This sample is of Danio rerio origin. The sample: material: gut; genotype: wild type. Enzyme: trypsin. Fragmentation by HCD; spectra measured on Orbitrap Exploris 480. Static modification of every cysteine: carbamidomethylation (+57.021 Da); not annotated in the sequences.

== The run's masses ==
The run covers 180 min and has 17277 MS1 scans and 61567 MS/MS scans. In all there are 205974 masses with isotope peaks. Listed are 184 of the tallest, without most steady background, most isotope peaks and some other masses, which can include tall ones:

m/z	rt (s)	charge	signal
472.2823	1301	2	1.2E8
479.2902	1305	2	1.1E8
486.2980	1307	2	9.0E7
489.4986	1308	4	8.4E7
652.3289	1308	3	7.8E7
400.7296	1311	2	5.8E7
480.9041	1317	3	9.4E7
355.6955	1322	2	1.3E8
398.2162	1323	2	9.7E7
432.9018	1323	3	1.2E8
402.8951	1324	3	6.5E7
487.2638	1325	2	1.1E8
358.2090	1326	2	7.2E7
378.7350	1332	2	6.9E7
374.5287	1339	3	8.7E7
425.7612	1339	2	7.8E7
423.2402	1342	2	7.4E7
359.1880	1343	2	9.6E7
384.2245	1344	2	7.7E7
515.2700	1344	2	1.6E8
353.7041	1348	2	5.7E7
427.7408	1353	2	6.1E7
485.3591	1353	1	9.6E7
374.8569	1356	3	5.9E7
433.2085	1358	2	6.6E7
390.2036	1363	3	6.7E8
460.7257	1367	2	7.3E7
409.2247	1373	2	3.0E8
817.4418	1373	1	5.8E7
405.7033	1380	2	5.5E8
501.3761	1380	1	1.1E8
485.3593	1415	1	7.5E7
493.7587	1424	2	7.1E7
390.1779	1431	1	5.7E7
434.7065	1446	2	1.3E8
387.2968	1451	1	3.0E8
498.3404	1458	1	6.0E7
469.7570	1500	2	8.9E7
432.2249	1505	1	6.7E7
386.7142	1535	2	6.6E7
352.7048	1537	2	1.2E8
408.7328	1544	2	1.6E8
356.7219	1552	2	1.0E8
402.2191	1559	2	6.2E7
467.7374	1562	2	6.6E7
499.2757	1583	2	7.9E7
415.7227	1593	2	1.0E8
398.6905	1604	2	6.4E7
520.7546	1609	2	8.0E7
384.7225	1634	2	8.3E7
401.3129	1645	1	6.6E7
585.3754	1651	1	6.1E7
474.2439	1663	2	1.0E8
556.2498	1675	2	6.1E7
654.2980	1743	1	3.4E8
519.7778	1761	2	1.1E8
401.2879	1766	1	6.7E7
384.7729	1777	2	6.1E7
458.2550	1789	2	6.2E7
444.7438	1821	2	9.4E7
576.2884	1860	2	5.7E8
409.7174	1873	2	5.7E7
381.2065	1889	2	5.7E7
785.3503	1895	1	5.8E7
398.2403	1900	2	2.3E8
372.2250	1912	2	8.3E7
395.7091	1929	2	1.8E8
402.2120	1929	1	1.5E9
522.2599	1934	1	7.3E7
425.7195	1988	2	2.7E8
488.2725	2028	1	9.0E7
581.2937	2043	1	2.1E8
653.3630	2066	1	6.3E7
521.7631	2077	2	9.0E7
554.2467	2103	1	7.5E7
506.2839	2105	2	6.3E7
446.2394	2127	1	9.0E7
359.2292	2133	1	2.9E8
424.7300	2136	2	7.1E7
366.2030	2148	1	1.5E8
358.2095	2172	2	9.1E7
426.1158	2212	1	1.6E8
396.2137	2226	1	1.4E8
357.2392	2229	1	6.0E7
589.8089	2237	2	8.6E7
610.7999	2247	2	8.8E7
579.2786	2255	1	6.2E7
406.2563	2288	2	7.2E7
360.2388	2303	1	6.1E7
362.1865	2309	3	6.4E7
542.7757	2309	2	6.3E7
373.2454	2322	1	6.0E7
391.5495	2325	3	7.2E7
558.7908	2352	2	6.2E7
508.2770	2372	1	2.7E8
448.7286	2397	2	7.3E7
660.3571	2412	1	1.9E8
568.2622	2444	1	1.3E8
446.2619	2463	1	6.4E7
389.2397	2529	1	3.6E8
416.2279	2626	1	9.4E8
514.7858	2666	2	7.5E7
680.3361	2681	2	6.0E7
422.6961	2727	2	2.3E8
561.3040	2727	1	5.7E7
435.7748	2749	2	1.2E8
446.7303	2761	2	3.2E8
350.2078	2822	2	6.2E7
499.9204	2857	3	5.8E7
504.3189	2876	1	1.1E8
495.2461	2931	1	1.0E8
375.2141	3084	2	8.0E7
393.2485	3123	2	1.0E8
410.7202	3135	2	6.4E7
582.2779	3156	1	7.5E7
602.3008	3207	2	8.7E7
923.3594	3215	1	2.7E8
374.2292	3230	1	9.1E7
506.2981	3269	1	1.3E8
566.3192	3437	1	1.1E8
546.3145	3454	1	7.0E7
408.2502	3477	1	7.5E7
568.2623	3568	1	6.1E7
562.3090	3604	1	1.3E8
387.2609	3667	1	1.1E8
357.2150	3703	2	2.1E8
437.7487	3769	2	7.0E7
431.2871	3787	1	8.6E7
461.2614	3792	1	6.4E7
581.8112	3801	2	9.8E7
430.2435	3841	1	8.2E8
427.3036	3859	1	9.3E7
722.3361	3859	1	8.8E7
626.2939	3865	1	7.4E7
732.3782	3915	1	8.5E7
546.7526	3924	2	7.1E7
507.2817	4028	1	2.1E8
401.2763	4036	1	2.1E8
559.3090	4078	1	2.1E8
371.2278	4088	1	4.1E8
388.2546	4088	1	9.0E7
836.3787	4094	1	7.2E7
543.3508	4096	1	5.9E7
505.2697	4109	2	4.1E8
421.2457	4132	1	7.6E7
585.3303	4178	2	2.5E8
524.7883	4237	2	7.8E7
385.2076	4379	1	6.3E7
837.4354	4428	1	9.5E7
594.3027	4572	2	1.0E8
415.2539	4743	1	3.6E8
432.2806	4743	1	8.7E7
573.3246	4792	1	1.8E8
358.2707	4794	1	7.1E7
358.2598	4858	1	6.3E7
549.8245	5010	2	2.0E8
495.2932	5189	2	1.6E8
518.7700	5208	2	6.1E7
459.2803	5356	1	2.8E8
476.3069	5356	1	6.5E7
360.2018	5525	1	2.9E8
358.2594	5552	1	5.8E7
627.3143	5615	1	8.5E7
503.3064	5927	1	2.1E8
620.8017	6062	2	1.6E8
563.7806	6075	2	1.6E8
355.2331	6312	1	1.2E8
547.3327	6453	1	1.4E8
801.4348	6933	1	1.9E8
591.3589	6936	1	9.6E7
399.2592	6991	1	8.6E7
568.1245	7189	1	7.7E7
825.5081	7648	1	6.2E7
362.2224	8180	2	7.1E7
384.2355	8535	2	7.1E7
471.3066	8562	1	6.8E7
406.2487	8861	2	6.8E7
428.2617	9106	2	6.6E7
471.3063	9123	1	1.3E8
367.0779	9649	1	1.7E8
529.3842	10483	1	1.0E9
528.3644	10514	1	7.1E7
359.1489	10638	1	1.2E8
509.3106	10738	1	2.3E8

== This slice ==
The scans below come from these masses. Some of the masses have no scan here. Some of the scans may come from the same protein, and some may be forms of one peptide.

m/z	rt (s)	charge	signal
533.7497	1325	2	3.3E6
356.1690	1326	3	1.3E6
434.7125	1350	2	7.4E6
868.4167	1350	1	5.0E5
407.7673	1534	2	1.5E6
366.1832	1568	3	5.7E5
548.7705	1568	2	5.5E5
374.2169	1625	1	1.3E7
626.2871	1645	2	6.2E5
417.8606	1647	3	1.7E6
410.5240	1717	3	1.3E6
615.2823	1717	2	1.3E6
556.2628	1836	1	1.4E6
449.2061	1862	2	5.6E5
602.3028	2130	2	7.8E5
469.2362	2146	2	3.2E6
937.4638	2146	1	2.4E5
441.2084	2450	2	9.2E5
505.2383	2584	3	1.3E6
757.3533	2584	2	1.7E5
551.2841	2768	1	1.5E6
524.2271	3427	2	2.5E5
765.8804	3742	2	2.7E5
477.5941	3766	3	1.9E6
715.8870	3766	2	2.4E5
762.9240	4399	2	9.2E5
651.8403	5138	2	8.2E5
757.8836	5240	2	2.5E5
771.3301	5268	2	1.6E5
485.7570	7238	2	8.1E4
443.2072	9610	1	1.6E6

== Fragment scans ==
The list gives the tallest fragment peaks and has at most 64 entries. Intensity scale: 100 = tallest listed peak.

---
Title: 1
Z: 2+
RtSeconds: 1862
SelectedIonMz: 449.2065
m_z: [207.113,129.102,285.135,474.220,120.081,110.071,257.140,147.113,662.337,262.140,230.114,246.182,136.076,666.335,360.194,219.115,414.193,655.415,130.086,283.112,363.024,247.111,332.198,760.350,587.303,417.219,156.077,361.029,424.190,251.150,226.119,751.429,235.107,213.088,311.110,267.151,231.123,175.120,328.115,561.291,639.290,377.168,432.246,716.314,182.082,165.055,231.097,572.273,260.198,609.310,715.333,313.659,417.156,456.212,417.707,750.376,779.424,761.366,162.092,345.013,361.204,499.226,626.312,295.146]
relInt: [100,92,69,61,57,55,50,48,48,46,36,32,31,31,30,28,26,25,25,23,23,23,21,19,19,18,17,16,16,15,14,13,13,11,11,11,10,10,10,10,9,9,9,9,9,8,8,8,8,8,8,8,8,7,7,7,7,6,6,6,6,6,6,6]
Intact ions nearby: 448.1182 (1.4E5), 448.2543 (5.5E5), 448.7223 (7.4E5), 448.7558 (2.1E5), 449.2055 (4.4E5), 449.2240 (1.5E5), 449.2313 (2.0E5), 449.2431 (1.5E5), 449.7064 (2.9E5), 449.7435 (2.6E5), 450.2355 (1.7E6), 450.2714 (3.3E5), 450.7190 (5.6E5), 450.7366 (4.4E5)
Fragment annotation:
mz,ion
147.11,y(1) +K
262.14,y(2) +D
377.17,y(3) +D
474.22,y(4) +P
587.30,y(5) +L
750.38,y(6) +Y
311.11,b(2) +M[Oxidation]Y
424.19,b(3) +L
129.10,y(1)-H2O
130.09,y(1)-NH3
456.21,y(4)-H2O
360.19,b(3)-CH4SO
572.27,b(5)-CH4SO
283.11,a(2)
328.12,int PDD
136.08,immonium Y
ID: M[Oxidation]YLPDDK - confident
Source protein: Sucrase-isomaltase, intestinal (si, A0AC58HWA7)

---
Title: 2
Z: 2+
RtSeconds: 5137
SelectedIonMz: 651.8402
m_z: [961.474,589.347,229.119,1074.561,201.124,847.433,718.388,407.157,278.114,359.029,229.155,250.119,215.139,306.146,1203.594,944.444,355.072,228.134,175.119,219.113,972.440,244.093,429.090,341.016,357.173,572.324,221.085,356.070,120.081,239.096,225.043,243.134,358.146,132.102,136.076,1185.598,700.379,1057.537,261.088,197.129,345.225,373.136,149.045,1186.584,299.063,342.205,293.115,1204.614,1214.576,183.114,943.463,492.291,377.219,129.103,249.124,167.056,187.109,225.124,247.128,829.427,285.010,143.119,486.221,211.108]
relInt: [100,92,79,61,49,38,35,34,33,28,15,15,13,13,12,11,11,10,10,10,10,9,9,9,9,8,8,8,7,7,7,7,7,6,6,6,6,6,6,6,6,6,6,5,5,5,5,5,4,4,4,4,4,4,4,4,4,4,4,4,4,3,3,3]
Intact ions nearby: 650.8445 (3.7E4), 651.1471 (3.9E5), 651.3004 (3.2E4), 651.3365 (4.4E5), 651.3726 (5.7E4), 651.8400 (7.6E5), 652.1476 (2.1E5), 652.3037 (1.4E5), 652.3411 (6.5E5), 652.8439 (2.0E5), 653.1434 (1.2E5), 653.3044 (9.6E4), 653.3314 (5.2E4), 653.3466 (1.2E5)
Fragment annotation:
mz,ion
175.12,y(1) +R
345.23,y(3) +GI
492.29,y(4) +F
589.35,y(5) +P
718.39,y(6) +E
847.43,y(7) +E
961.47,y(8) +N
1074.56,y(9) +I
1203.59,y(10) +E
229.12,b(2) +VE
342.21,b(3) +I
572.32,y(5)-NH3
700.38,y(6)-H2O
829.43,y(7)-H2O
943.46,y(8)-H2O
944.44,y(8)-NH3
1057.54,y(9)-NH3
1185.60,y(10)-H2O
1186.58,y(10)-NH3
211.11,b(2)-H2O
201.12,a(2)
215.14,int EI-CO
225.12,int EI-H2O
228.13,int IN
243.13,int EI
244.09,int NE
373.14,int NEE
486.22,int EINE
120.08,immonium F
ID: VEINEEPFGIR - confident
Source protein: Sucrase-isomaltase, intestinal (si, A0AC58HWA7)

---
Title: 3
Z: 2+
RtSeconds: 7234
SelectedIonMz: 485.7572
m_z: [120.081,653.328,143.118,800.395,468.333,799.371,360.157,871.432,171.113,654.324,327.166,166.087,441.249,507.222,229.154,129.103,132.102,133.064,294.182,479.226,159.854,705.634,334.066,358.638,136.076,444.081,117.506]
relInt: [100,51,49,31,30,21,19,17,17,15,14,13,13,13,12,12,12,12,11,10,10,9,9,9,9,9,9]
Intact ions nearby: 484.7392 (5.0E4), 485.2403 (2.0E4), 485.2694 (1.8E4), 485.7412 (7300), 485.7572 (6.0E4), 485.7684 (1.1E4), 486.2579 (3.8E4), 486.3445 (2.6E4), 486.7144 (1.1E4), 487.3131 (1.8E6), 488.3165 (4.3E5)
Fragment annotation:
mz,ion
294.18,y(2) +FK
441.25,y(3) +F
653.33,y(5) +PD
327.17,y(5)++
800.40,y(6) +F
871.43,y(7) +A
171.11,b(2) +VA
129.10,y(1)-H2O
143.12,a(2)
360.16,int FPD
507.22,int FPDF
120.08,immonium F
ID: VAFPDFFK - confident
Source protein: Sucrase-isomaltase, intestinal (si, A0AC58HWA7)

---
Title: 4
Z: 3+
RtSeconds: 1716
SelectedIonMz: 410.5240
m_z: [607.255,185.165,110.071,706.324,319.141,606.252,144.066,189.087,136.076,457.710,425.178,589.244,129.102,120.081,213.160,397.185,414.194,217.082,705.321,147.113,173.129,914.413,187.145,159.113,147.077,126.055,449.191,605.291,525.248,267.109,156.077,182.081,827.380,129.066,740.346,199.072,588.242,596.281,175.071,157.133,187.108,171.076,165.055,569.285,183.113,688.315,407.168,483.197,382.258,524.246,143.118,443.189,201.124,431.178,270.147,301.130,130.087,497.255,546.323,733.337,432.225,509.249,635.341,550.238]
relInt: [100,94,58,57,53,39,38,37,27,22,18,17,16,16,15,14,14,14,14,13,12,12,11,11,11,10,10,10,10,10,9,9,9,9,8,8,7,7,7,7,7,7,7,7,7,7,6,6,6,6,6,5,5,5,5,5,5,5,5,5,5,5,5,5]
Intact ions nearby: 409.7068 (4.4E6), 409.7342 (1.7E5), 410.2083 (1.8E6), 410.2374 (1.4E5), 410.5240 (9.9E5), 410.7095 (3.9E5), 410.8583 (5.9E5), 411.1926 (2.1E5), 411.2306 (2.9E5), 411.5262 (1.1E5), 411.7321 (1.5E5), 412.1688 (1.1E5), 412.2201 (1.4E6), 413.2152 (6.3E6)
Fragment annotation:
mz,ion
182.08,y(1) +Y
319.14,y(2) +H
432.23,y(3) +I
569.29,y(4) +H
740.35,y(6) +GN
827.38,y(7) +S
414.19,y(7)++
914.41,y(8) +S
457.71,y(8)++
217.08,b(2) +DT
301.13,y(2)-H2O
199.07,b(2)-H2O
189.09,a(2)
110.07,immonium H
136.08,immonium Y
ID: DTVSSGNHIHY - confident
Source protein: Sucrase-isomaltase, intestinal (si, A0AC58HWA7)

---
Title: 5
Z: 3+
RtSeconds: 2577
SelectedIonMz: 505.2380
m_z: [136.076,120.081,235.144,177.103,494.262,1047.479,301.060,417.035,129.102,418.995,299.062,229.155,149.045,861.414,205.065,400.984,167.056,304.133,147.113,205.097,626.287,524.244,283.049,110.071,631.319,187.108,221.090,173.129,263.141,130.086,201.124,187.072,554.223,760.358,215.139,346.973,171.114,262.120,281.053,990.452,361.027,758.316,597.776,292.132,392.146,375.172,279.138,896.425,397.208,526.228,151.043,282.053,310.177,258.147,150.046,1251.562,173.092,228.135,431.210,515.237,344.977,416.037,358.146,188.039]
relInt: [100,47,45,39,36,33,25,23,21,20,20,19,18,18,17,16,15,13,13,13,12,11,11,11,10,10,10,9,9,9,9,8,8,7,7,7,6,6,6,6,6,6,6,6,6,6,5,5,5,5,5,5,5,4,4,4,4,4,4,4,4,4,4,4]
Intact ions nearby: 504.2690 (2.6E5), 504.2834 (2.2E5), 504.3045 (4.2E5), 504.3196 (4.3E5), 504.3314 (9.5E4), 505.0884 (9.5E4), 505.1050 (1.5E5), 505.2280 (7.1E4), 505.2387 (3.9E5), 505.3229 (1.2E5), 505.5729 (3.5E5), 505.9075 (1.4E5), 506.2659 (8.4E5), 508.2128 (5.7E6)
Fragment annotation:
mz,ion
147.11,y(1) +K
310.18,y(2) +Y
397.21,y(3) +S
494.26,y(4) +P
631.32,y(5) +H
760.36,y(6) +E
861.41,y(7) +T
431.21,y(7)++
990.45,y(8) +E
1047.48,y(9) +G
597.78,y(10)++ +F
1251.56,y(11) +G
626.29,y(11)++
263.14,b(2) +VY
524.24,b(5) +GFG
129.10,y(1)-H2O
130.09,y(1)-NH3
515.24,y(9)-H2O++
235.14,a(2)
177.10,int GF-CO
187.07,int GE
205.10,int GF
221.09,int YG
262.12,int GFG
110.07,immonium H
120.08,immonium F
136.08,immonium Y
ID: VYGFGETEHPSYK - confident
Source protein: Sucrase-isomaltase, intestinal (si, A0AC58HWA7)

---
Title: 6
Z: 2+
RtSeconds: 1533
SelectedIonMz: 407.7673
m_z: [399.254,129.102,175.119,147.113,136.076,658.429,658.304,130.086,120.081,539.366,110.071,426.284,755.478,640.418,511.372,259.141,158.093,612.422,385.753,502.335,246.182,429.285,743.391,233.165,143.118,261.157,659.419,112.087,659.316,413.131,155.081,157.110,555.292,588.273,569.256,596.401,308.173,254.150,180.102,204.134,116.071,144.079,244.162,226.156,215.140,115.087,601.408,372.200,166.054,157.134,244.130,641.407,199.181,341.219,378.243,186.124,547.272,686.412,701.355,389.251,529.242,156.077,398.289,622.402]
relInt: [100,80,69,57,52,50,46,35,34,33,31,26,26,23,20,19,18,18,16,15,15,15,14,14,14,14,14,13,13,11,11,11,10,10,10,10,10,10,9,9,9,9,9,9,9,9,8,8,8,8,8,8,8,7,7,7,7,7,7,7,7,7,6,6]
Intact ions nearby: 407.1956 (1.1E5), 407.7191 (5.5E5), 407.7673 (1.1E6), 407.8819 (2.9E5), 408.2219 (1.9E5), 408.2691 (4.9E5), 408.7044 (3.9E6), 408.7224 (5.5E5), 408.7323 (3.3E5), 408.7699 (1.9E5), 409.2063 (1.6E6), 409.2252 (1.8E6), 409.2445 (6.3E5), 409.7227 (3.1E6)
Fragment annotation:
mz,ion
175.12,y(1) +R
389.25,y(3) +IT
502.34,y(4) +I
601.41,y(5) +V
658.43,y(6) +G
426.28,b(4)
539.37,b(5) +I
640.42,b(6) +T
157.11,y(1)-H2O
158.09,y(1)-NH3
259.14,y(2)-NH3
641.41,y(6)-NH3
622.40,b(6)-H2O
398.29,a(4)
511.37,a(5)
612.42,a(6)
399.25,prec-NH3++
112.09,immonium R-NH3
ID: RGVIITR - confident
Source protein: Sucrase-isomaltase, intestinal (si, A0AC58HWA7)

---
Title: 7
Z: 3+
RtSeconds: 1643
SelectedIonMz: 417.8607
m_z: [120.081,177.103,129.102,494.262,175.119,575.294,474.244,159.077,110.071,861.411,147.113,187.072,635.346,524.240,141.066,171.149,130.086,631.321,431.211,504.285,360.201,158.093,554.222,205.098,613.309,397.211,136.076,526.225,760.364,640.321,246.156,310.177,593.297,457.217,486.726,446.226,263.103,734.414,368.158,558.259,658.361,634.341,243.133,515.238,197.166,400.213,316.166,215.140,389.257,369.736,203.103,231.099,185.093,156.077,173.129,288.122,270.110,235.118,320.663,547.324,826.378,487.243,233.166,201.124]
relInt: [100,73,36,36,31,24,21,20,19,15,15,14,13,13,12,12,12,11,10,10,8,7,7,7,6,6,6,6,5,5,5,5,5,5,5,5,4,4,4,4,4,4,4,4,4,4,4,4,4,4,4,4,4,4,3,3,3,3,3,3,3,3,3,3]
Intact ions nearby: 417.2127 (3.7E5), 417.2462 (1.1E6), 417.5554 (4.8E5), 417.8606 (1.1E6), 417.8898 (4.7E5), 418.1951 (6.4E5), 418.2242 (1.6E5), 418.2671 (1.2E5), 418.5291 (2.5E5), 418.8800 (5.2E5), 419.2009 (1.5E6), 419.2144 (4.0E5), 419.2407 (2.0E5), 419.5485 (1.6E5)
Compared with scan 5, this peptide measures about 262.13 Da lighter. Recurring here: that scan's y(1), y(2), y(3), y(4), y(5), y(6), y(7) and y(7)++.
Fragment annotation:
mz,ion
147.11,y(1) +K
310.18,y(2) +Y
397.21,y(3) +S
494.26,y(4) +P
631.32,y(5) +H
316.17,y(5)++
760.36,y(6) +E
861.41,y(7) +T
431.21,y(7)++
524.24,y(9)++ +GE
205.10,b(2) +GF
129.10,y(1)-H2O
130.09,y(1)-NH3
613.31,y(5)-H2O
486.73,y(8)-H2O++
515.24,y(9)-H2O++
177.10,a(2)
159.08,int GE-CO
185.09,int PS
187.07,int GE
203.10,int ET-CO
231.10,int ET
235.12,int HP
270.11,int GET-H2O
288.12,int GET
368.16,int TEH
110.07,immonium H
120.08,immonium F
136.08,immonium Y
ID: GFGETEHPSYK - confident
Source protein: Sucrase-isomaltase, intestinal (si, A0AC58HWA7)

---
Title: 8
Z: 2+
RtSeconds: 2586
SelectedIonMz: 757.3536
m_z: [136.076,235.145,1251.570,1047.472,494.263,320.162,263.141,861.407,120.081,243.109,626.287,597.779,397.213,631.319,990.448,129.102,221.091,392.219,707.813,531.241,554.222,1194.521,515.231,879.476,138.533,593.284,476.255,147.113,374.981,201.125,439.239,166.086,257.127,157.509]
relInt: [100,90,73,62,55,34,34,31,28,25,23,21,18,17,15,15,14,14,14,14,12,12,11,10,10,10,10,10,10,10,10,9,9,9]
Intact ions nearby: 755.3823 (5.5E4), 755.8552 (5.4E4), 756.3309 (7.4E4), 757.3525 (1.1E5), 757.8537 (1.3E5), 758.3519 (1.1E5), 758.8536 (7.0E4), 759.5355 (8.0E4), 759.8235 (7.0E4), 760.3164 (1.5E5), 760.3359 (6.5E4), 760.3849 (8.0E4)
Same neutral mass as scan 5, at another charge and at about the same time. Recurring here: that scan's y(4), y(5), y(7), y(8), y(9), y(10)++, y(11) and y(11)++.
Fragment annotation:
mz,ion
147.11,y(1) +K
397.21,y(3) +SY
494.26,y(4) +P
631.32,y(5) +H
861.41,y(7) +TE
990.45,y(8) +E
1047.47,y(9) +G
1194.52,y(10) +F
597.78,y(10)++
1251.57,y(11) +G
626.29,y(11)++
707.81,y(12)++ +Y
263.14,b(2) +VY
320.16,b(3) +G
129.10,y(1)-H2O
476.26,y(4)-H2O
515.23,y(9)-H2O++
235.15,a(2)
221.09,int YG
120.08,immonium F
136.08,immonium Y
ID: VYGFGETEHPSYK - confident
Source protein: Sucrase-isomaltase, intestinal (si, A0AC58HWA7)

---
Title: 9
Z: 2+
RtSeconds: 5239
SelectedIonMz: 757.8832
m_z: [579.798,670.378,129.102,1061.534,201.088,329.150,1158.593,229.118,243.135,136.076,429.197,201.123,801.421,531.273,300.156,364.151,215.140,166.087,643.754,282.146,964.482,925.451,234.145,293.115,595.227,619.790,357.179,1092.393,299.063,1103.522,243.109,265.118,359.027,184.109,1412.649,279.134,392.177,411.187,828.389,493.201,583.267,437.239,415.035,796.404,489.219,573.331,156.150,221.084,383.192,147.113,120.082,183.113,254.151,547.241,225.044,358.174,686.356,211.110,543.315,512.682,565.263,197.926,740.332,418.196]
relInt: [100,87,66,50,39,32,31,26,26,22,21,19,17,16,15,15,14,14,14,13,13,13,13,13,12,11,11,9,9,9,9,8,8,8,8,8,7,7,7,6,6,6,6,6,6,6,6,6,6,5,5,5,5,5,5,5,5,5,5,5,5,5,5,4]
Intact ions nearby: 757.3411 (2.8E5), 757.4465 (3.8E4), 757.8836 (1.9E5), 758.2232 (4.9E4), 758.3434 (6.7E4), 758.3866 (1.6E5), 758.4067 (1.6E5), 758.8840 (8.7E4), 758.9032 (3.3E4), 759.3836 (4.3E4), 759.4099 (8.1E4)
Fragment annotation:
mz,ion
147.11,y(1) +K
234.15,y(2) +S
573.33,y(5) +PLE
670.38,y(6) +P
801.42,y(7) +M
964.48,y(8) +Y
1061.53,y(9) +P
531.27,y(9)++
1158.59,y(10) +P
579.80,y(10)++
243.14,b(2) +LE
357.18,b(3) +N
129.10,y(1)-H2O
215.14,a(2)
437.24,int PPLE
489.22,int PPYM
136.08,immonium Y
ID: LENPPYMPPLESK - confident
Source protein: Sucrase-isomaltase, intestinal (si, A0AC58HWA7)

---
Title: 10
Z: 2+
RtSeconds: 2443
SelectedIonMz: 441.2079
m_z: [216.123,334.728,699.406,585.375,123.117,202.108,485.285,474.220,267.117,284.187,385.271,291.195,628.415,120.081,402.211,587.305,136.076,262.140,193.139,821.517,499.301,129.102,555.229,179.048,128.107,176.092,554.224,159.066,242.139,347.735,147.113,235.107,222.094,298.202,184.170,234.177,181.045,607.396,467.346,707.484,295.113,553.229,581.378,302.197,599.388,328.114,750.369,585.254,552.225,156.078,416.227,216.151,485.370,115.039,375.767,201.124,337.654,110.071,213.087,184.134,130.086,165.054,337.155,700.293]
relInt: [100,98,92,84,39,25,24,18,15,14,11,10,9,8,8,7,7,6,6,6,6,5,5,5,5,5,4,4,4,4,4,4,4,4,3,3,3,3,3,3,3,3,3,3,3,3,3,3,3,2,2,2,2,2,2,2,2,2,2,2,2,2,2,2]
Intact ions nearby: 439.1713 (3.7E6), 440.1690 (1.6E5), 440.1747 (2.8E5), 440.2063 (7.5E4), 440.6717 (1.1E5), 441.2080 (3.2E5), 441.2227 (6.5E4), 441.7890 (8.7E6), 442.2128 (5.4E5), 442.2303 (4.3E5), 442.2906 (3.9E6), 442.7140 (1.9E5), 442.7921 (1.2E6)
Against scan 1, the neutral mass is about 16.00 Da lighter. Shared peaks include scan 1's y(1), y(2), y(4), y(5) and y(6). Moved by the same mass: that scan's b(2) to 295.11.
Fragment annotation:
mz,ion
147.11,y(1) +K
262.14,y(2) +D
474.22,y(4) +PD
587.31,y(5) +L
750.37,y(6) +Y
295.11,b(2) +MY
129.10,y(1)-H2O
130.09,y(1)-NH3
267.12,a(2)
136.08,immonium Y
ID: MYLPDDK - fairly confident
Source protein: Sucrase-isomaltase, intestinal (si, A0AC58HWA7)

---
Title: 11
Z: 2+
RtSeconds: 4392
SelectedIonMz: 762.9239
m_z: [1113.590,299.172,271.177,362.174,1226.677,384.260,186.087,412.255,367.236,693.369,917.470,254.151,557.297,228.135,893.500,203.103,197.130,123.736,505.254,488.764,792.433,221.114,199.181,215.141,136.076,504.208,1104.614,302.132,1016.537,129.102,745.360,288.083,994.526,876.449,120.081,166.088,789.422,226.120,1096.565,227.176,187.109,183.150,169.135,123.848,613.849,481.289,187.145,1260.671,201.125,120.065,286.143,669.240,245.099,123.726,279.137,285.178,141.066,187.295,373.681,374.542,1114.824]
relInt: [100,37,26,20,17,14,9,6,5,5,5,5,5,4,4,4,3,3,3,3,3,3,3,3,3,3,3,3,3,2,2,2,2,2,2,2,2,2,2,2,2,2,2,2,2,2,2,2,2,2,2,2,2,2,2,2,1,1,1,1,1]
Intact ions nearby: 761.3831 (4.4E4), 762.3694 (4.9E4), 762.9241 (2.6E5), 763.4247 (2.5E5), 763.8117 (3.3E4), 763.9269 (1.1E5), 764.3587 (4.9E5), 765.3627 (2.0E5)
Fragment annotation:
mz,ion
120.07,y(1) +T
221.11,y(2) +T
917.47,y(8)
1016.54,y(9) +V
1113.59,y(10) +P
557.30,y(10)++
1226.68,y(11) +L
613.85,y(11)++
186.09,b(3) +GGA
299.17,b(4) +I
412.26,b(5) +L
1104.61,b(11)
203.10,y(2)-H2O
1096.57,y(10)-NH3
271.18,a(4)
384.26,a(5)
169.14,int PV-CO
197.13,int PV
199.18,int IL-CO
201.13,int VT
227.18,int IL
228.14,int VQ
481.29,int PVQR
693.37,int PVQRPD
ID: GGAILPVQRPDVTTT - confident
Source protein: Sucrase-isomaltase, intestinal (si, A0AC58HWA7)

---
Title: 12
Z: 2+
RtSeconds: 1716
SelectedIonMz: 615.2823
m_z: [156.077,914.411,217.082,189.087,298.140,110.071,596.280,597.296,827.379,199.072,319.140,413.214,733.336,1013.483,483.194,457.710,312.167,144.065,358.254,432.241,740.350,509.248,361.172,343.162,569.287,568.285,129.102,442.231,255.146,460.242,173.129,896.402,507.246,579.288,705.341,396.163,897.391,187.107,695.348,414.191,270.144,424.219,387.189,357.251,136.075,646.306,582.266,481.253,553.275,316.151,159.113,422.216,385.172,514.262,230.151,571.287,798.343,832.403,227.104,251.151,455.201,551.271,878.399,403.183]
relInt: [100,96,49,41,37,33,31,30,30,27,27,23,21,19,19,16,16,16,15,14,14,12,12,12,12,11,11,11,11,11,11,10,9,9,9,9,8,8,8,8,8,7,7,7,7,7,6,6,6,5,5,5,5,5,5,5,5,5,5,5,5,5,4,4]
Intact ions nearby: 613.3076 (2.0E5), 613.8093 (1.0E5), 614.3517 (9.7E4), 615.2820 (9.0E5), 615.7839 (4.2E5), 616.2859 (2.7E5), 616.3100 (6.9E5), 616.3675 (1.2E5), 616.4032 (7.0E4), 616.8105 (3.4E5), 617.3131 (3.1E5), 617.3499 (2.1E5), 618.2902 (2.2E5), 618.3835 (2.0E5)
Same neutral mass as scan 4, in a different charge state and at about the same time. Shared peaks include scan 4's b(2), y(2), y(4), y(6), y(7), y(7)++, y(8) and y(8)++.
Fragment annotation:
mz,ion
319.14,y(2) +HY
569.29,y(4) +HI
740.35,y(6) +GN
827.38,y(7) +S
414.19,y(7)++
914.41,y(8) +S
457.71,y(8)++
1013.48,y(9) +V
507.25,y(9)++
217.08,b(2) +DT
316.15,b(3) +V
403.18,b(4) +S
798.34,b(8)
551.27,y(4)-H2O
896.40,y(8)-H2O
897.39,y(8)-NH3
199.07,b(2)-H2O
298.14,b(3)-H2O
385.17,b(4)-H2O
189.09,a(2)
159.11,int VS-CO
187.11,int VS
251.15,int HI
396.16,int SGNH
422.22,int GNHI
110.07,immonium H
136.08,immonium Y
ID: DTVSSGNHIHY - confident
Source protein: Sucrase-isomaltase, intestinal (si, A0AC58HWA7)

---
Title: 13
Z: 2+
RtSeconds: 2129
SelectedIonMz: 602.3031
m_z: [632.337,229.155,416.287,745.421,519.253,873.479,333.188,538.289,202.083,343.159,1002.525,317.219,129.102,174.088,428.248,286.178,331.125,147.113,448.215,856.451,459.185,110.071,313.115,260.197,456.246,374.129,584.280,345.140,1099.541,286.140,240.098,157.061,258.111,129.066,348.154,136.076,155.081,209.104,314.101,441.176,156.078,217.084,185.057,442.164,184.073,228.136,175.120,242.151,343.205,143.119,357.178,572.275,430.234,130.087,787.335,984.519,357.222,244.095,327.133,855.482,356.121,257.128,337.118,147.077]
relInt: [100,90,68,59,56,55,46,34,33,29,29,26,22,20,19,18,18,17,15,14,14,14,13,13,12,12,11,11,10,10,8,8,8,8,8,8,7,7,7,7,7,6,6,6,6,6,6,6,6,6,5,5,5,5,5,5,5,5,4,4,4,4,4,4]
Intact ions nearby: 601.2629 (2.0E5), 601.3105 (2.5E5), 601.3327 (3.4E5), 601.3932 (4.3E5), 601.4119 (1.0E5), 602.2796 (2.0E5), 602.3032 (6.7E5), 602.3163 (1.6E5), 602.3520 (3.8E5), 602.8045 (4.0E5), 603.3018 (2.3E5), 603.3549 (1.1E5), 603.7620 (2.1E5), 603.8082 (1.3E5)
Fragment annotation:
mz,ion
175.12,y(1) +R
333.19,y(3) +GT
448.22,y(4) +D
519.25,y(5) +A
632.34,y(6) +L
745.42,y(7) +I
873.48,y(8) +Q
1002.53,y(9) +E
202.08,b(2) +NS
331.13,b(3) +E
459.19,b(4) +Q
856.45,y(8)-NH3
984.52,y(9)-H2O
184.07,b(2)-H2O
185.06,b(2)-NH3
313.12,b(3)-H2O
314.10,b(3)-NH3
441.18,b(4)-H2O
174.09,a(2)
217.08,int SE
240.10,int EQ-H2O
242.15,int QI
244.10,int ADG
258.11,int EQ
327.13,int SEQ-H2O
345.14,int SEQ
357.18,int LADG
ID: NSEQILADGTR - confident
Source protein: Sucrase-isomaltase, intestinal (si, A0AC58HWA7)

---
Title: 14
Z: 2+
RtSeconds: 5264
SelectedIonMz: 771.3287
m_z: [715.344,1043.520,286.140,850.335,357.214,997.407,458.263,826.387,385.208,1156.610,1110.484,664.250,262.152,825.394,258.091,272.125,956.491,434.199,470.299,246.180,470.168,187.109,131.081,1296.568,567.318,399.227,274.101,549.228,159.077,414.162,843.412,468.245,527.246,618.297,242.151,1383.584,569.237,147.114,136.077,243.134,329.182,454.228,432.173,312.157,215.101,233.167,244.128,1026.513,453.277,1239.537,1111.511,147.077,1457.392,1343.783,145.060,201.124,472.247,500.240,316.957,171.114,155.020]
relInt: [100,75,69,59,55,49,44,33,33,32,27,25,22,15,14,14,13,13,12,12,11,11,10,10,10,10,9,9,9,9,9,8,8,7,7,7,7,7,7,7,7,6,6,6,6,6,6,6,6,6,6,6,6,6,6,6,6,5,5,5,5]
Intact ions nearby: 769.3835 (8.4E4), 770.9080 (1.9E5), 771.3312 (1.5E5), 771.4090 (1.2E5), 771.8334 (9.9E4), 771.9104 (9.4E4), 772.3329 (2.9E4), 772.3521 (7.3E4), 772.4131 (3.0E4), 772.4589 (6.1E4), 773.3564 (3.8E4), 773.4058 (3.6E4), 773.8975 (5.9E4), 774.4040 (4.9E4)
Fragment annotation:
mz,ion
262.15,y(2) +SR
434.20,y(4) +GD
549.23,y(5) +D
664.25,y(6) +D
850.34,y(7) +W
997.41,y(8) +F
1110.48,y(9) +L
1239.54,y(10) +E
1296.57,y(11) +G
1383.58,y(12) +S
159.08,b(2) +SA
432.17,b(5) +SGE
414.16,b(5)-H2O
527.25,b(6)-H2O
131.08,a(2)
ID: SASGELFWDDGDSR - confident
Source protein: Sucrase-isomaltase, intestinal (si, A0AC58HWA7)
Likely co-fragmented peptide: LGDVISIQPCPDVK (2+), giving y(1) 147.11, b(2) 171.11, y(2) 246.18, b(3) 286.14, b(4) 385.21, y(4) 458.26, y(5) 618.30, y(6) 715.34, y(8) 956.49, y(9) 1043.52, y(10) 1156.61

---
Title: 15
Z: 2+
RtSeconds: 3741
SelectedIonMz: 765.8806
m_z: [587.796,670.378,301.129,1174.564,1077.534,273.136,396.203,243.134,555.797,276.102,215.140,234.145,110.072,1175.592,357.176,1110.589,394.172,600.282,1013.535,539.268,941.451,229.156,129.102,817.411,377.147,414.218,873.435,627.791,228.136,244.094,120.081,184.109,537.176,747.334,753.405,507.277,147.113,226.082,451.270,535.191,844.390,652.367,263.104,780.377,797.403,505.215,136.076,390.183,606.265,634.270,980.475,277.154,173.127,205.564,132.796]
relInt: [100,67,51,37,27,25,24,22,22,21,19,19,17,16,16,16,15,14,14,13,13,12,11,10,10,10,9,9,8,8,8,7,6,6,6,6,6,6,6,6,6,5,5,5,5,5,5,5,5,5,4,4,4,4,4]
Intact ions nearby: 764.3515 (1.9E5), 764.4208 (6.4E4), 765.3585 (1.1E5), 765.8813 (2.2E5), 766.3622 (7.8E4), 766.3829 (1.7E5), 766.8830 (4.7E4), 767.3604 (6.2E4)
Against scan 9, this peptide measures about 15.99 Da heavier. The peaks in common include scan 9's b(2), b(3), y(1), y(2) and y(6). Moved by the same mass, divided by the ion's charge: that scan's y(7) to 817.41, y(8) to 980.48, y(9) to 1077.53, y(9)++ to 539.27, y(10)++ to 587.80.
Fragment annotation:
mz,ion
147.11,y(1) +K
234.15,y(2) +S
670.38,y(6)
817.41,y(7) +M[Oxidation]
980.48,y(8) +Y
1077.53,y(9) +P
539.27,y(9)++
587.80,y(10)++ +P
243.13,b(2) +LE
357.18,b(3) +N
129.10,y(1)-H2O
652.37,y(6)-H2O
1013.54,y(9)-CH4SO
1110.59,y(10)-CH4SO
555.80,y(10)-CH4SO++
215.14,a(2)
226.08,int EN-H2O
244.09,int EN
505.22,int PPYM[Oxidation]
136.08,immonium Y
ID: LENPPYM[Oxidation]PPLESK - confident
Source protein: Sucrase-isomaltase, intestinal (si, A0AC58HWA7)

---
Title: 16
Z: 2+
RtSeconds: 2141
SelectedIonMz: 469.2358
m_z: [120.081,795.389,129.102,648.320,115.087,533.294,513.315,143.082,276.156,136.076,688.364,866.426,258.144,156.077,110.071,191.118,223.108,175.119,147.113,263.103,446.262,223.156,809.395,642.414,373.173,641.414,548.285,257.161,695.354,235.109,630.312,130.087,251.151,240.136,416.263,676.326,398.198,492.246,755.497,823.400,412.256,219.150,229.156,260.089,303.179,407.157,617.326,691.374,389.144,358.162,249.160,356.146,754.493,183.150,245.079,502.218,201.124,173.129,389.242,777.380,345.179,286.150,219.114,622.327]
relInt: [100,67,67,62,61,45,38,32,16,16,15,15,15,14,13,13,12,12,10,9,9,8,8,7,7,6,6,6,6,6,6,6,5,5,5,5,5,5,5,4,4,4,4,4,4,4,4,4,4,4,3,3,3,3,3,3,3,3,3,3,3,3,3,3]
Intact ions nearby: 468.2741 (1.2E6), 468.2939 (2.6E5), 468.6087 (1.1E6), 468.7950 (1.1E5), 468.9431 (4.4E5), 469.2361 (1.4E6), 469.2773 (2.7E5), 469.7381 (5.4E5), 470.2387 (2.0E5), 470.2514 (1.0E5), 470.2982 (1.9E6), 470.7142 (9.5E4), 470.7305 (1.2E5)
Fragment annotation:
mz,ion
147.11,y(1) +K
276.16,y(2) +E
389.24,y(3) +I
446.26,y(4) +G
533.29,y(5) +S
648.32,y(6) +D
795.39,y(7) +F
398.20,y(7)++
866.43,y(8) +A
143.08,b(2) +AA
129.10,y(1)-H2O
130.09,y(1)-NH3
258.14,y(2)-H2O
630.31,y(6)-H2O
777.38,y(7)-H2O
115.09,a(2)
191.12,int AF-CO
219.11,int AF
235.11,int FD-CO
260.09,int DSG
263.10,int FD
373.17,int DSGI
407.16,int FDSG
120.08,immonium F
ID: AAFDSGIEK - confident
Source protein: Sucrase-isomaltase, intestinal (si, A0AC58HWA7)

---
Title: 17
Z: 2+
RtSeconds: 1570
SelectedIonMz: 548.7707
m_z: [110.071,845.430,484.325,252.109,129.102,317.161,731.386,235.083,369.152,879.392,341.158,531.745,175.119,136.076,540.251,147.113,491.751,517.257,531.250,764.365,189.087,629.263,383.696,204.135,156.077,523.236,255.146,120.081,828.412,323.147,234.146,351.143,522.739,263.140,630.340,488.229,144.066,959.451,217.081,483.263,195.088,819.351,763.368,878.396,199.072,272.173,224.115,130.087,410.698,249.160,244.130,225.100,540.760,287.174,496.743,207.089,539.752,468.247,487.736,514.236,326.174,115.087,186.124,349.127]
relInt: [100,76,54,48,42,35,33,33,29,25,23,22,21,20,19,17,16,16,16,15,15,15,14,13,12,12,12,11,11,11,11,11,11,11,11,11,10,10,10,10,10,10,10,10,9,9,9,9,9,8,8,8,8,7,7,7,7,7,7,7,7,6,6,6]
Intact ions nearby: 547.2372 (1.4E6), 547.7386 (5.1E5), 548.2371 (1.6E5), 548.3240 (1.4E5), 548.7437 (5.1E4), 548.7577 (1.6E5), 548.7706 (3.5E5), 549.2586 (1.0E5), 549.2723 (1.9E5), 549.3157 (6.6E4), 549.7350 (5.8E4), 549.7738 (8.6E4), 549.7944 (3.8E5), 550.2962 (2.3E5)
Fragment annotation:
mz,ion
175.12,y(1) +R
272.17,y(2) +P
517.26,y(4) +NM
630.34,y(5) +I
731.39,y(6) +T
845.43,y(7) +N
491.75,y(8)++ +H
252.11,b(2) +NH
255.15,y(2)-NH3
828.41,y(7)-NH3
235.08,b(2)-NH3
349.13,b(3)-NH3
225.10,b(4)-H2O++
224.12,a(2)
540.25,prec-NH3++
110.07,immonium H
ID: NHNTINMPR - confident
Source protein: Sucrase-isomaltase, intestinal (si, A0AC58HWA7)

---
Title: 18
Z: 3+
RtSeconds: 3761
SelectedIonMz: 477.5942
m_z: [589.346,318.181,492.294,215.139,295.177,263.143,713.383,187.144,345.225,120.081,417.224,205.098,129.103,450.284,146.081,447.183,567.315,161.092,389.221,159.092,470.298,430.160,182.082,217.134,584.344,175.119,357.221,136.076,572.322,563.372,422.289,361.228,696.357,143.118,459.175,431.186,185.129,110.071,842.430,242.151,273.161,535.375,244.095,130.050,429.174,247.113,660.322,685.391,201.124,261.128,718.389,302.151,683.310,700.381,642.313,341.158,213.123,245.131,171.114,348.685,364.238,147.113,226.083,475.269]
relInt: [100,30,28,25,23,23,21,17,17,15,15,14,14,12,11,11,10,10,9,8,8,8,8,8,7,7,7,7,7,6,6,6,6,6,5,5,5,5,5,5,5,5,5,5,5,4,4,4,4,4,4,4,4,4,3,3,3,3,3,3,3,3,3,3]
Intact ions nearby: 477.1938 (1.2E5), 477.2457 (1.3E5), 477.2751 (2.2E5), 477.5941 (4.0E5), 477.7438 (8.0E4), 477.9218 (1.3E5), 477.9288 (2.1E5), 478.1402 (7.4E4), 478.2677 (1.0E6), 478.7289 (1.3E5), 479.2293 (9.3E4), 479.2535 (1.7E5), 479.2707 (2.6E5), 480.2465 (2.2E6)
Compared with scan 2, the neutral mass is about 128.09 Da heavier. The peaks in common include that scan's y(1), y(3), y(4), y(5) and y(6). Shifted by that mass: scan 2's b(3) to 470.30 (b(4) here).
Fragment annotation:
mz,ion
175.12,y(1) +R
345.23,y(3) +GI
492.29,y(4) +F
589.35,y(5) +P
295.18,y(5)++
718.39,y(6) +E
470.30,b(4)
584.34,b(5) +N
713.38,b(6) +E
842.43,b(7) +E
475.27,y(4)-NH3
572.32,y(5)-NH3
700.38,y(6)-H2O
567.32,b(5)-NH3
696.36,b(6)-NH3
348.69,b(6)-NH3++
685.39,a(6)
143.12,int GI-CO
171.11,int GI
205.10,int FG
217.13,int PF-CO
226.08,int NE-H2O
244.10,int NE
245.13,int PF
302.15,int PFG
318.18,int FGI
120.08,immonium F
ID: KVEINEEPFGIR - confident
Source protein: Sucrase-isomaltase, intestinal (si, A0AC58HWA7)

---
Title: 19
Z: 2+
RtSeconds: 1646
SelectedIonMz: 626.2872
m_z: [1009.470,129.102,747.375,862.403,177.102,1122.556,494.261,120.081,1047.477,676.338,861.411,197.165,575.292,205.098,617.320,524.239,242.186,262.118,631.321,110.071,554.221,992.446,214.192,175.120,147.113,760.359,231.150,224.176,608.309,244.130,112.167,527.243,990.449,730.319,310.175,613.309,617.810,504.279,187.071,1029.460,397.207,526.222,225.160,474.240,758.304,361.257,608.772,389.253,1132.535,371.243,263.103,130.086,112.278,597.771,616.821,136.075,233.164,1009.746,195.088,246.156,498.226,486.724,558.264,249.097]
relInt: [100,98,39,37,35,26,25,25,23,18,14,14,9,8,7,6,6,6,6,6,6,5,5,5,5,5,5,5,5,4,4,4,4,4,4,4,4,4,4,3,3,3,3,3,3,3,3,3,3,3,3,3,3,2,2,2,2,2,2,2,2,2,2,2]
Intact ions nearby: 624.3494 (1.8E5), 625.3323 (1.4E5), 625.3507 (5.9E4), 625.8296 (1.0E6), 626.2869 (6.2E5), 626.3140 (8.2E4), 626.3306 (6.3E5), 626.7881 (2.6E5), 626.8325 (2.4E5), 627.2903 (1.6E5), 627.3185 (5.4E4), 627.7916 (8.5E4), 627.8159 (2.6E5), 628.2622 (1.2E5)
Same neutral mass as scan 7, in a different charge state and at about the same time. The peaks in common include that scan's y(1), y(2), y(3), y(4), y(5), y(6), y(7) and y(9)++.
Fragment annotation:
mz,ion
147.11,y(1) +K
310.18,y(2) +Y
397.21,y(3) +S
494.26,y(4) +P
631.32,y(5) +H
760.36,y(6) +E
861.41,y(7) +T
990.45,y(8) +E
1047.48,y(9) +G
524.24,y(9)++
597.77,y(10)++ +F
205.10,b(2) +GF
262.12,b(3) +G
758.30,b(7)
129.10,y(1)-H2O
130.09,y(1)-NH3
613.31,y(5)-H2O
486.72,y(8)-H2O++
1029.46,y(9)-H2O
177.10,a(2)
110.07,immonium H
120.08,immonium F
136.08,immonium Y
ID: GFGETEHPSYK - confident
Source protein: Sucrase-isomaltase, intestinal (si, A0AC58HWA7)

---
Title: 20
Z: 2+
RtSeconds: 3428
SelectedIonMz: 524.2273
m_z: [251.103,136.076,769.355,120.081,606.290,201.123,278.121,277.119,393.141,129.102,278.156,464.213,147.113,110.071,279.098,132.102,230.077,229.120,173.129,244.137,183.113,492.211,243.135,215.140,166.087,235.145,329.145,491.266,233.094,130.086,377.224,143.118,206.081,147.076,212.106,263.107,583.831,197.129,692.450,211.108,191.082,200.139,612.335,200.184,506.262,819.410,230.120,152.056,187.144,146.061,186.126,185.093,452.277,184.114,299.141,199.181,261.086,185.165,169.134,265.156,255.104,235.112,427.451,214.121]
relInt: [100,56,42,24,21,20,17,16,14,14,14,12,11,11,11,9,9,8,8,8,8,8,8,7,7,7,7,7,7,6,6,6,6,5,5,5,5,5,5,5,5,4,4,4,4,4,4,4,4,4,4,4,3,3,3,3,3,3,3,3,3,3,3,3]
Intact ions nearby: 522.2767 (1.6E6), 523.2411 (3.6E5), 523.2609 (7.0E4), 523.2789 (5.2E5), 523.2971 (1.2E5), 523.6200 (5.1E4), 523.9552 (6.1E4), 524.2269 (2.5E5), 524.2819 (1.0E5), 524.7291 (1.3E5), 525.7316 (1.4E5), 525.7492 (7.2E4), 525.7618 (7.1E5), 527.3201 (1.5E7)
Fragment annotation:
mz,ion
147.11,y(1) +K
278.16,y(2) +M
377.22,y(3) +V
491.27,y(4) +N
606.29,y(5) +D
769.36,y(6) +Y
279.10,b(2) +DY
129.10,y(1)-H2O
130.09,y(1)-NH3
261.09,b(2)-H2O
251.10,a(2)
186.13,int NV-CO
214.12,int NV
230.08,int DN
329.15,int DNV
393.14,int YDN
492.21,int YDNV
136.08,immonium Y
ID: DYYDNVMK - confident
Source protein: Sucrase-isomaltase, intestinal (si, A0AC58HWA7)

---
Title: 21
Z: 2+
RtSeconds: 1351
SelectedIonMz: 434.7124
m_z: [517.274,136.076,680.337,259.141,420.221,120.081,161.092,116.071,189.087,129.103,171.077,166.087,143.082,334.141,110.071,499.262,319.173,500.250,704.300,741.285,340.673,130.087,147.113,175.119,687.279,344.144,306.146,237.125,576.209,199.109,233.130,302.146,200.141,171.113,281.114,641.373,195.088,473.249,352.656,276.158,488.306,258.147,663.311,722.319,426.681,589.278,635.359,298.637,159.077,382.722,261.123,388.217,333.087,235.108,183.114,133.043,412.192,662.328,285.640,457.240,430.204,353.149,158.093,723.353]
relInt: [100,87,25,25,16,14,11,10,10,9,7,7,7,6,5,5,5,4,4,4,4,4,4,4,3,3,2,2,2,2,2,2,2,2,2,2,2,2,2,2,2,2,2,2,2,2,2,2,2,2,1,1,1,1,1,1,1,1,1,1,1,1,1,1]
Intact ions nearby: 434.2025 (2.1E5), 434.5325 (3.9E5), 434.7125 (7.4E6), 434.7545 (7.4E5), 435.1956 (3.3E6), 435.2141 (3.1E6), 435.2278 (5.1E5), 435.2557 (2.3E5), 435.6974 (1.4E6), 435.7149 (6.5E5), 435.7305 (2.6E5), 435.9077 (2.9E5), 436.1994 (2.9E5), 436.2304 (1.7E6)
Fragment annotation:
mz,ion
175.12,y(1) +R
319.17,y(3) +SG
420.22,y(4) +T
517.27,y(5) +P
259.14,y(5)++
680.34,y(6) +Y
340.67,y(6)++
189.09,b(2) +ST
158.09,y(1)-NH3
302.15,y(3)-NH3
499.26,y(5)-H2O
500.25,y(5)-NH3
662.33,y(6)-H2O
663.31,y(6)-NH3
171.08,b(2)-H2O
334.14,b(3)-H2O
161.09,a(2)
171.11,int PT-CO
199.11,int PT
233.13,int YP-CO
261.12,int YP
136.08,immonium Y
ID: STYPTSGR - confident
Source protein: Sucrase-isomaltase, intestinal (si, A0AC58HWA7)

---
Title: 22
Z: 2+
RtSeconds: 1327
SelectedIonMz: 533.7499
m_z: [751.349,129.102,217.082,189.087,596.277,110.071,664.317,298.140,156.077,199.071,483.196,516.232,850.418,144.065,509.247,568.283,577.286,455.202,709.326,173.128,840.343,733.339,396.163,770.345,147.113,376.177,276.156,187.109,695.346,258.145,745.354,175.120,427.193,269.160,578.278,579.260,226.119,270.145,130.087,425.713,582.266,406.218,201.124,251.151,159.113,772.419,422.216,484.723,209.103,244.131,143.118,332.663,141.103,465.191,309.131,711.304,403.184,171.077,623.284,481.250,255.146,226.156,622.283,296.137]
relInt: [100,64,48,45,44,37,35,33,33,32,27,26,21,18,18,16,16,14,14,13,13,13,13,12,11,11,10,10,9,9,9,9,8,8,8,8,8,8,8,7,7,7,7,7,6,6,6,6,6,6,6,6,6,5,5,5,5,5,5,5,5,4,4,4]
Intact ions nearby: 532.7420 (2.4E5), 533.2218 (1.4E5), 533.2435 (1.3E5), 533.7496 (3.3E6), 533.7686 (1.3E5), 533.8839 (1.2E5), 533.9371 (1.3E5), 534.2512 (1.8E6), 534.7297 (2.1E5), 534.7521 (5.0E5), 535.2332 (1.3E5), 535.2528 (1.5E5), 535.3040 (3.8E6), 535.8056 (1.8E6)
Relative to scan 12, this peptide measures about 163.06 Da lighter. The peaks in common include that scan's b(2) and b(4). Shifted by that mass, divided by the ion's charge: that scan's y(2) to 156.08 (y(1) here), y(4) to 406.22 (y(3) here), y(6) to 577.29 (y(5) here), y(7) to 664.32 (y(6) here), y(7)++ to 332.66 (y(6)++ here).
Fragment annotation:
mz,ion
156.08,y(1) +H
269.16,y(2) +I
406.22,y(3) +H
577.29,y(5) +GN
664.32,y(6) +S
332.66,y(6)++
751.35,y(7) +S
376.18,y(7)++
850.42,y(8) +V
425.71,y(8)++
217.08,b(2) +DT
403.18,b(4) +VS
251.15,y(2)-H2O
733.34,y(7)-H2O
199.07,b(2)-H2O
298.14,b(3)-H2O
189.09,a(2)
159.11,int VS-CO
173.13,int TV-CO
187.11,int VS
201.12,int TV
309.13,int GNH
396.16,int SGNH
422.22,int GNHI
110.07,immonium H
ID: DTVSSGNHIH - confident
Source protein: Sucrase-isomaltase, intestinal (si, A0AC58HWA7)

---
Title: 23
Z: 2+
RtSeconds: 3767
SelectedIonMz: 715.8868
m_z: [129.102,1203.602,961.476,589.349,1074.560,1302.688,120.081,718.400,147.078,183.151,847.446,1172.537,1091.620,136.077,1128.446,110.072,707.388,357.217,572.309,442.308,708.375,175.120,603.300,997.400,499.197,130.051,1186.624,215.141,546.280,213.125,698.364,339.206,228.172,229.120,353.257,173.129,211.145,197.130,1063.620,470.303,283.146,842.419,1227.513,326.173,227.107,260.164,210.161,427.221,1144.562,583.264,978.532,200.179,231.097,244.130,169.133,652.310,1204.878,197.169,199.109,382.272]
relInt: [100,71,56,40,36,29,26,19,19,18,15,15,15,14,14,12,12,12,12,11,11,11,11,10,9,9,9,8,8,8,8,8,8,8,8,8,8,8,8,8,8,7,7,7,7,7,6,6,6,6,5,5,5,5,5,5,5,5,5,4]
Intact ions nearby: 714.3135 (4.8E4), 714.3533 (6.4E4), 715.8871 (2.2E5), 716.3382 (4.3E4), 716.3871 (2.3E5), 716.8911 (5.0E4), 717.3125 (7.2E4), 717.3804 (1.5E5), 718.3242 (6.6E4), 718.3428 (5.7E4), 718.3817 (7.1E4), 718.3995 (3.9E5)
Same neutral mass as scan 18, at another charge and at about the same time. Recurring here: scan 18's b(4), b(7), y(1), y(5) and y(6).
Fragment annotation:
mz,ion
175.12,y(1) +R
589.35,y(5)
718.40,y(6) +E
847.45,y(7) +E
961.48,y(8) +N
1074.56,y(9) +I
1203.60,y(10) +E
1302.69,y(11) +V
228.17,b(2) +KV
357.22,b(3) +E
470.30,b(4) +I
842.42,b(7) +NEE
572.31,y(5)-NH3
210.16,b(2)-H2O
211.15,b(2)-NH3
339.21,b(3)-H2O
200.18,a(2)
442.31,a(4)
707.39,prec-NH3++
229.12,int VE
120.08,immonium F
ID: KVEINEEPFGIR - confident
Source protein: Sucrase-isomaltase, intestinal (si, A0AC58HWA7)

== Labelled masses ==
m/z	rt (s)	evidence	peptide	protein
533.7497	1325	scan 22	DTVSSGNHIH	Sucrase-isomaltase, intestinal (A0AC58HWA7)
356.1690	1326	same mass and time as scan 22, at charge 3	DTVSSGNHIH	Sucrase-isomaltase, intestinal (A0AC58HWA7)
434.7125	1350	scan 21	STYPTSGR	Sucrase-isomaltase, intestinal (A0AC58HWA7)
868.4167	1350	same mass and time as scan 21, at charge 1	STYPTSGR	Sucrase-isomaltase, intestinal (A0AC58HWA7)
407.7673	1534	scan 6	RGVIITR	Sucrase-isomaltase, intestinal (A0AC58HWA7)
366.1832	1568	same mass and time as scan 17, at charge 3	NHNTINMPR	Sucrase-isomaltase, intestinal (A0AC58HWA7)
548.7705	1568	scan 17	NHNTINMPR	Sucrase-isomaltase, intestinal (A0AC58HWA7)
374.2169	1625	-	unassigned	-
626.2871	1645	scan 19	GFGETEHPSYK	Sucrase-isomaltase, intestinal (A0AC58HWA7)
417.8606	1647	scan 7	GFGETEHPSYK	Sucrase-isomaltase, intestinal (A0AC58HWA7)
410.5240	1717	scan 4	DTVSSGNHIHY	Sucrase-isomaltase, intestinal (A0AC58HWA7)
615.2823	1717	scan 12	DTVSSGNHIHY	Sucrase-isomaltase, intestinal (A0AC58HWA7)
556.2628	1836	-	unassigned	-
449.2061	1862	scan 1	M[Oxidation]YLPDDK	Sucrase-isomaltase, intestinal (A0AC58HWA7)
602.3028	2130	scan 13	NSEQILADGTR	Sucrase-isomaltase, intestinal (A0AC58HWA7)
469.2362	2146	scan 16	AAFDSGIEK	Sucrase-isomaltase, intestinal (A0AC58HWA7)
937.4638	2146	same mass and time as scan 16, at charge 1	AAFDSGIEK	Sucrase-isomaltase, intestinal (A0AC58HWA7)
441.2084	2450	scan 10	MYLPDDK	Sucrase-isomaltase, intestinal (A0AC58HWA7)
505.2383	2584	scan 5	VYGFGETEHPSYK	Sucrase-isomaltase, intestinal (A0AC58HWA7)
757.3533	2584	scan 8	VYGFGETEHPSYK	Sucrase-isomaltase, intestinal (A0AC58HWA7)
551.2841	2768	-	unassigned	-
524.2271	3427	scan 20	DYYDNVMK	Sucrase-isomaltase, intestinal (A0AC58HWA7)
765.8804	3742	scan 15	LENPPYM[Oxidation]PPLESK	Sucrase-isomaltase, intestinal (A0AC58HWA7)
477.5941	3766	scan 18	KVEINEEPFGIR	Sucrase-isomaltase, intestinal (A0AC58HWA7)
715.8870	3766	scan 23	KVEINEEPFGIR	Sucrase-isomaltase, intestinal (A0AC58HWA7)
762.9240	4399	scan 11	GGAILPVQRPDVTTT	Sucrase-isomaltase, intestinal (A0AC58HWA7)
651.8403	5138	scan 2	VEINEEPFGIR	Sucrase-isomaltase, intestinal (A0AC58HWA7)
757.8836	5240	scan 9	LENPPYMPPLESK	Sucrase-isomaltase, intestinal (A0AC58HWA7)
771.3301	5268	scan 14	SASGELFWDDGDSR	Sucrase-isomaltase, intestinal (A0AC58HWA7)
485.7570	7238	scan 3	VAFPDFFK	Sucrase-isomaltase, intestinal (A0AC58HWA7)
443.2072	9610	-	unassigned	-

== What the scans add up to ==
- Scans 1, 2, 3, 4, 5, 6, 7, 8, 9, 10, 11, 12, 13, 14, 15, 16, 17, 18, 19, 20, 21, 22 and 23: 17 peptides of Sucrase-isomaltase, intestinal (si, A0AC58HWA7). These scans cover residues 767-773, 780-794, 812-836, 1042-1053, 1089-1101, 1289-1297, 1342-1349, 1362-1369, 1398-1410, 1422-1432, 1461-1475 and 1540-1548 of its 1809 residues.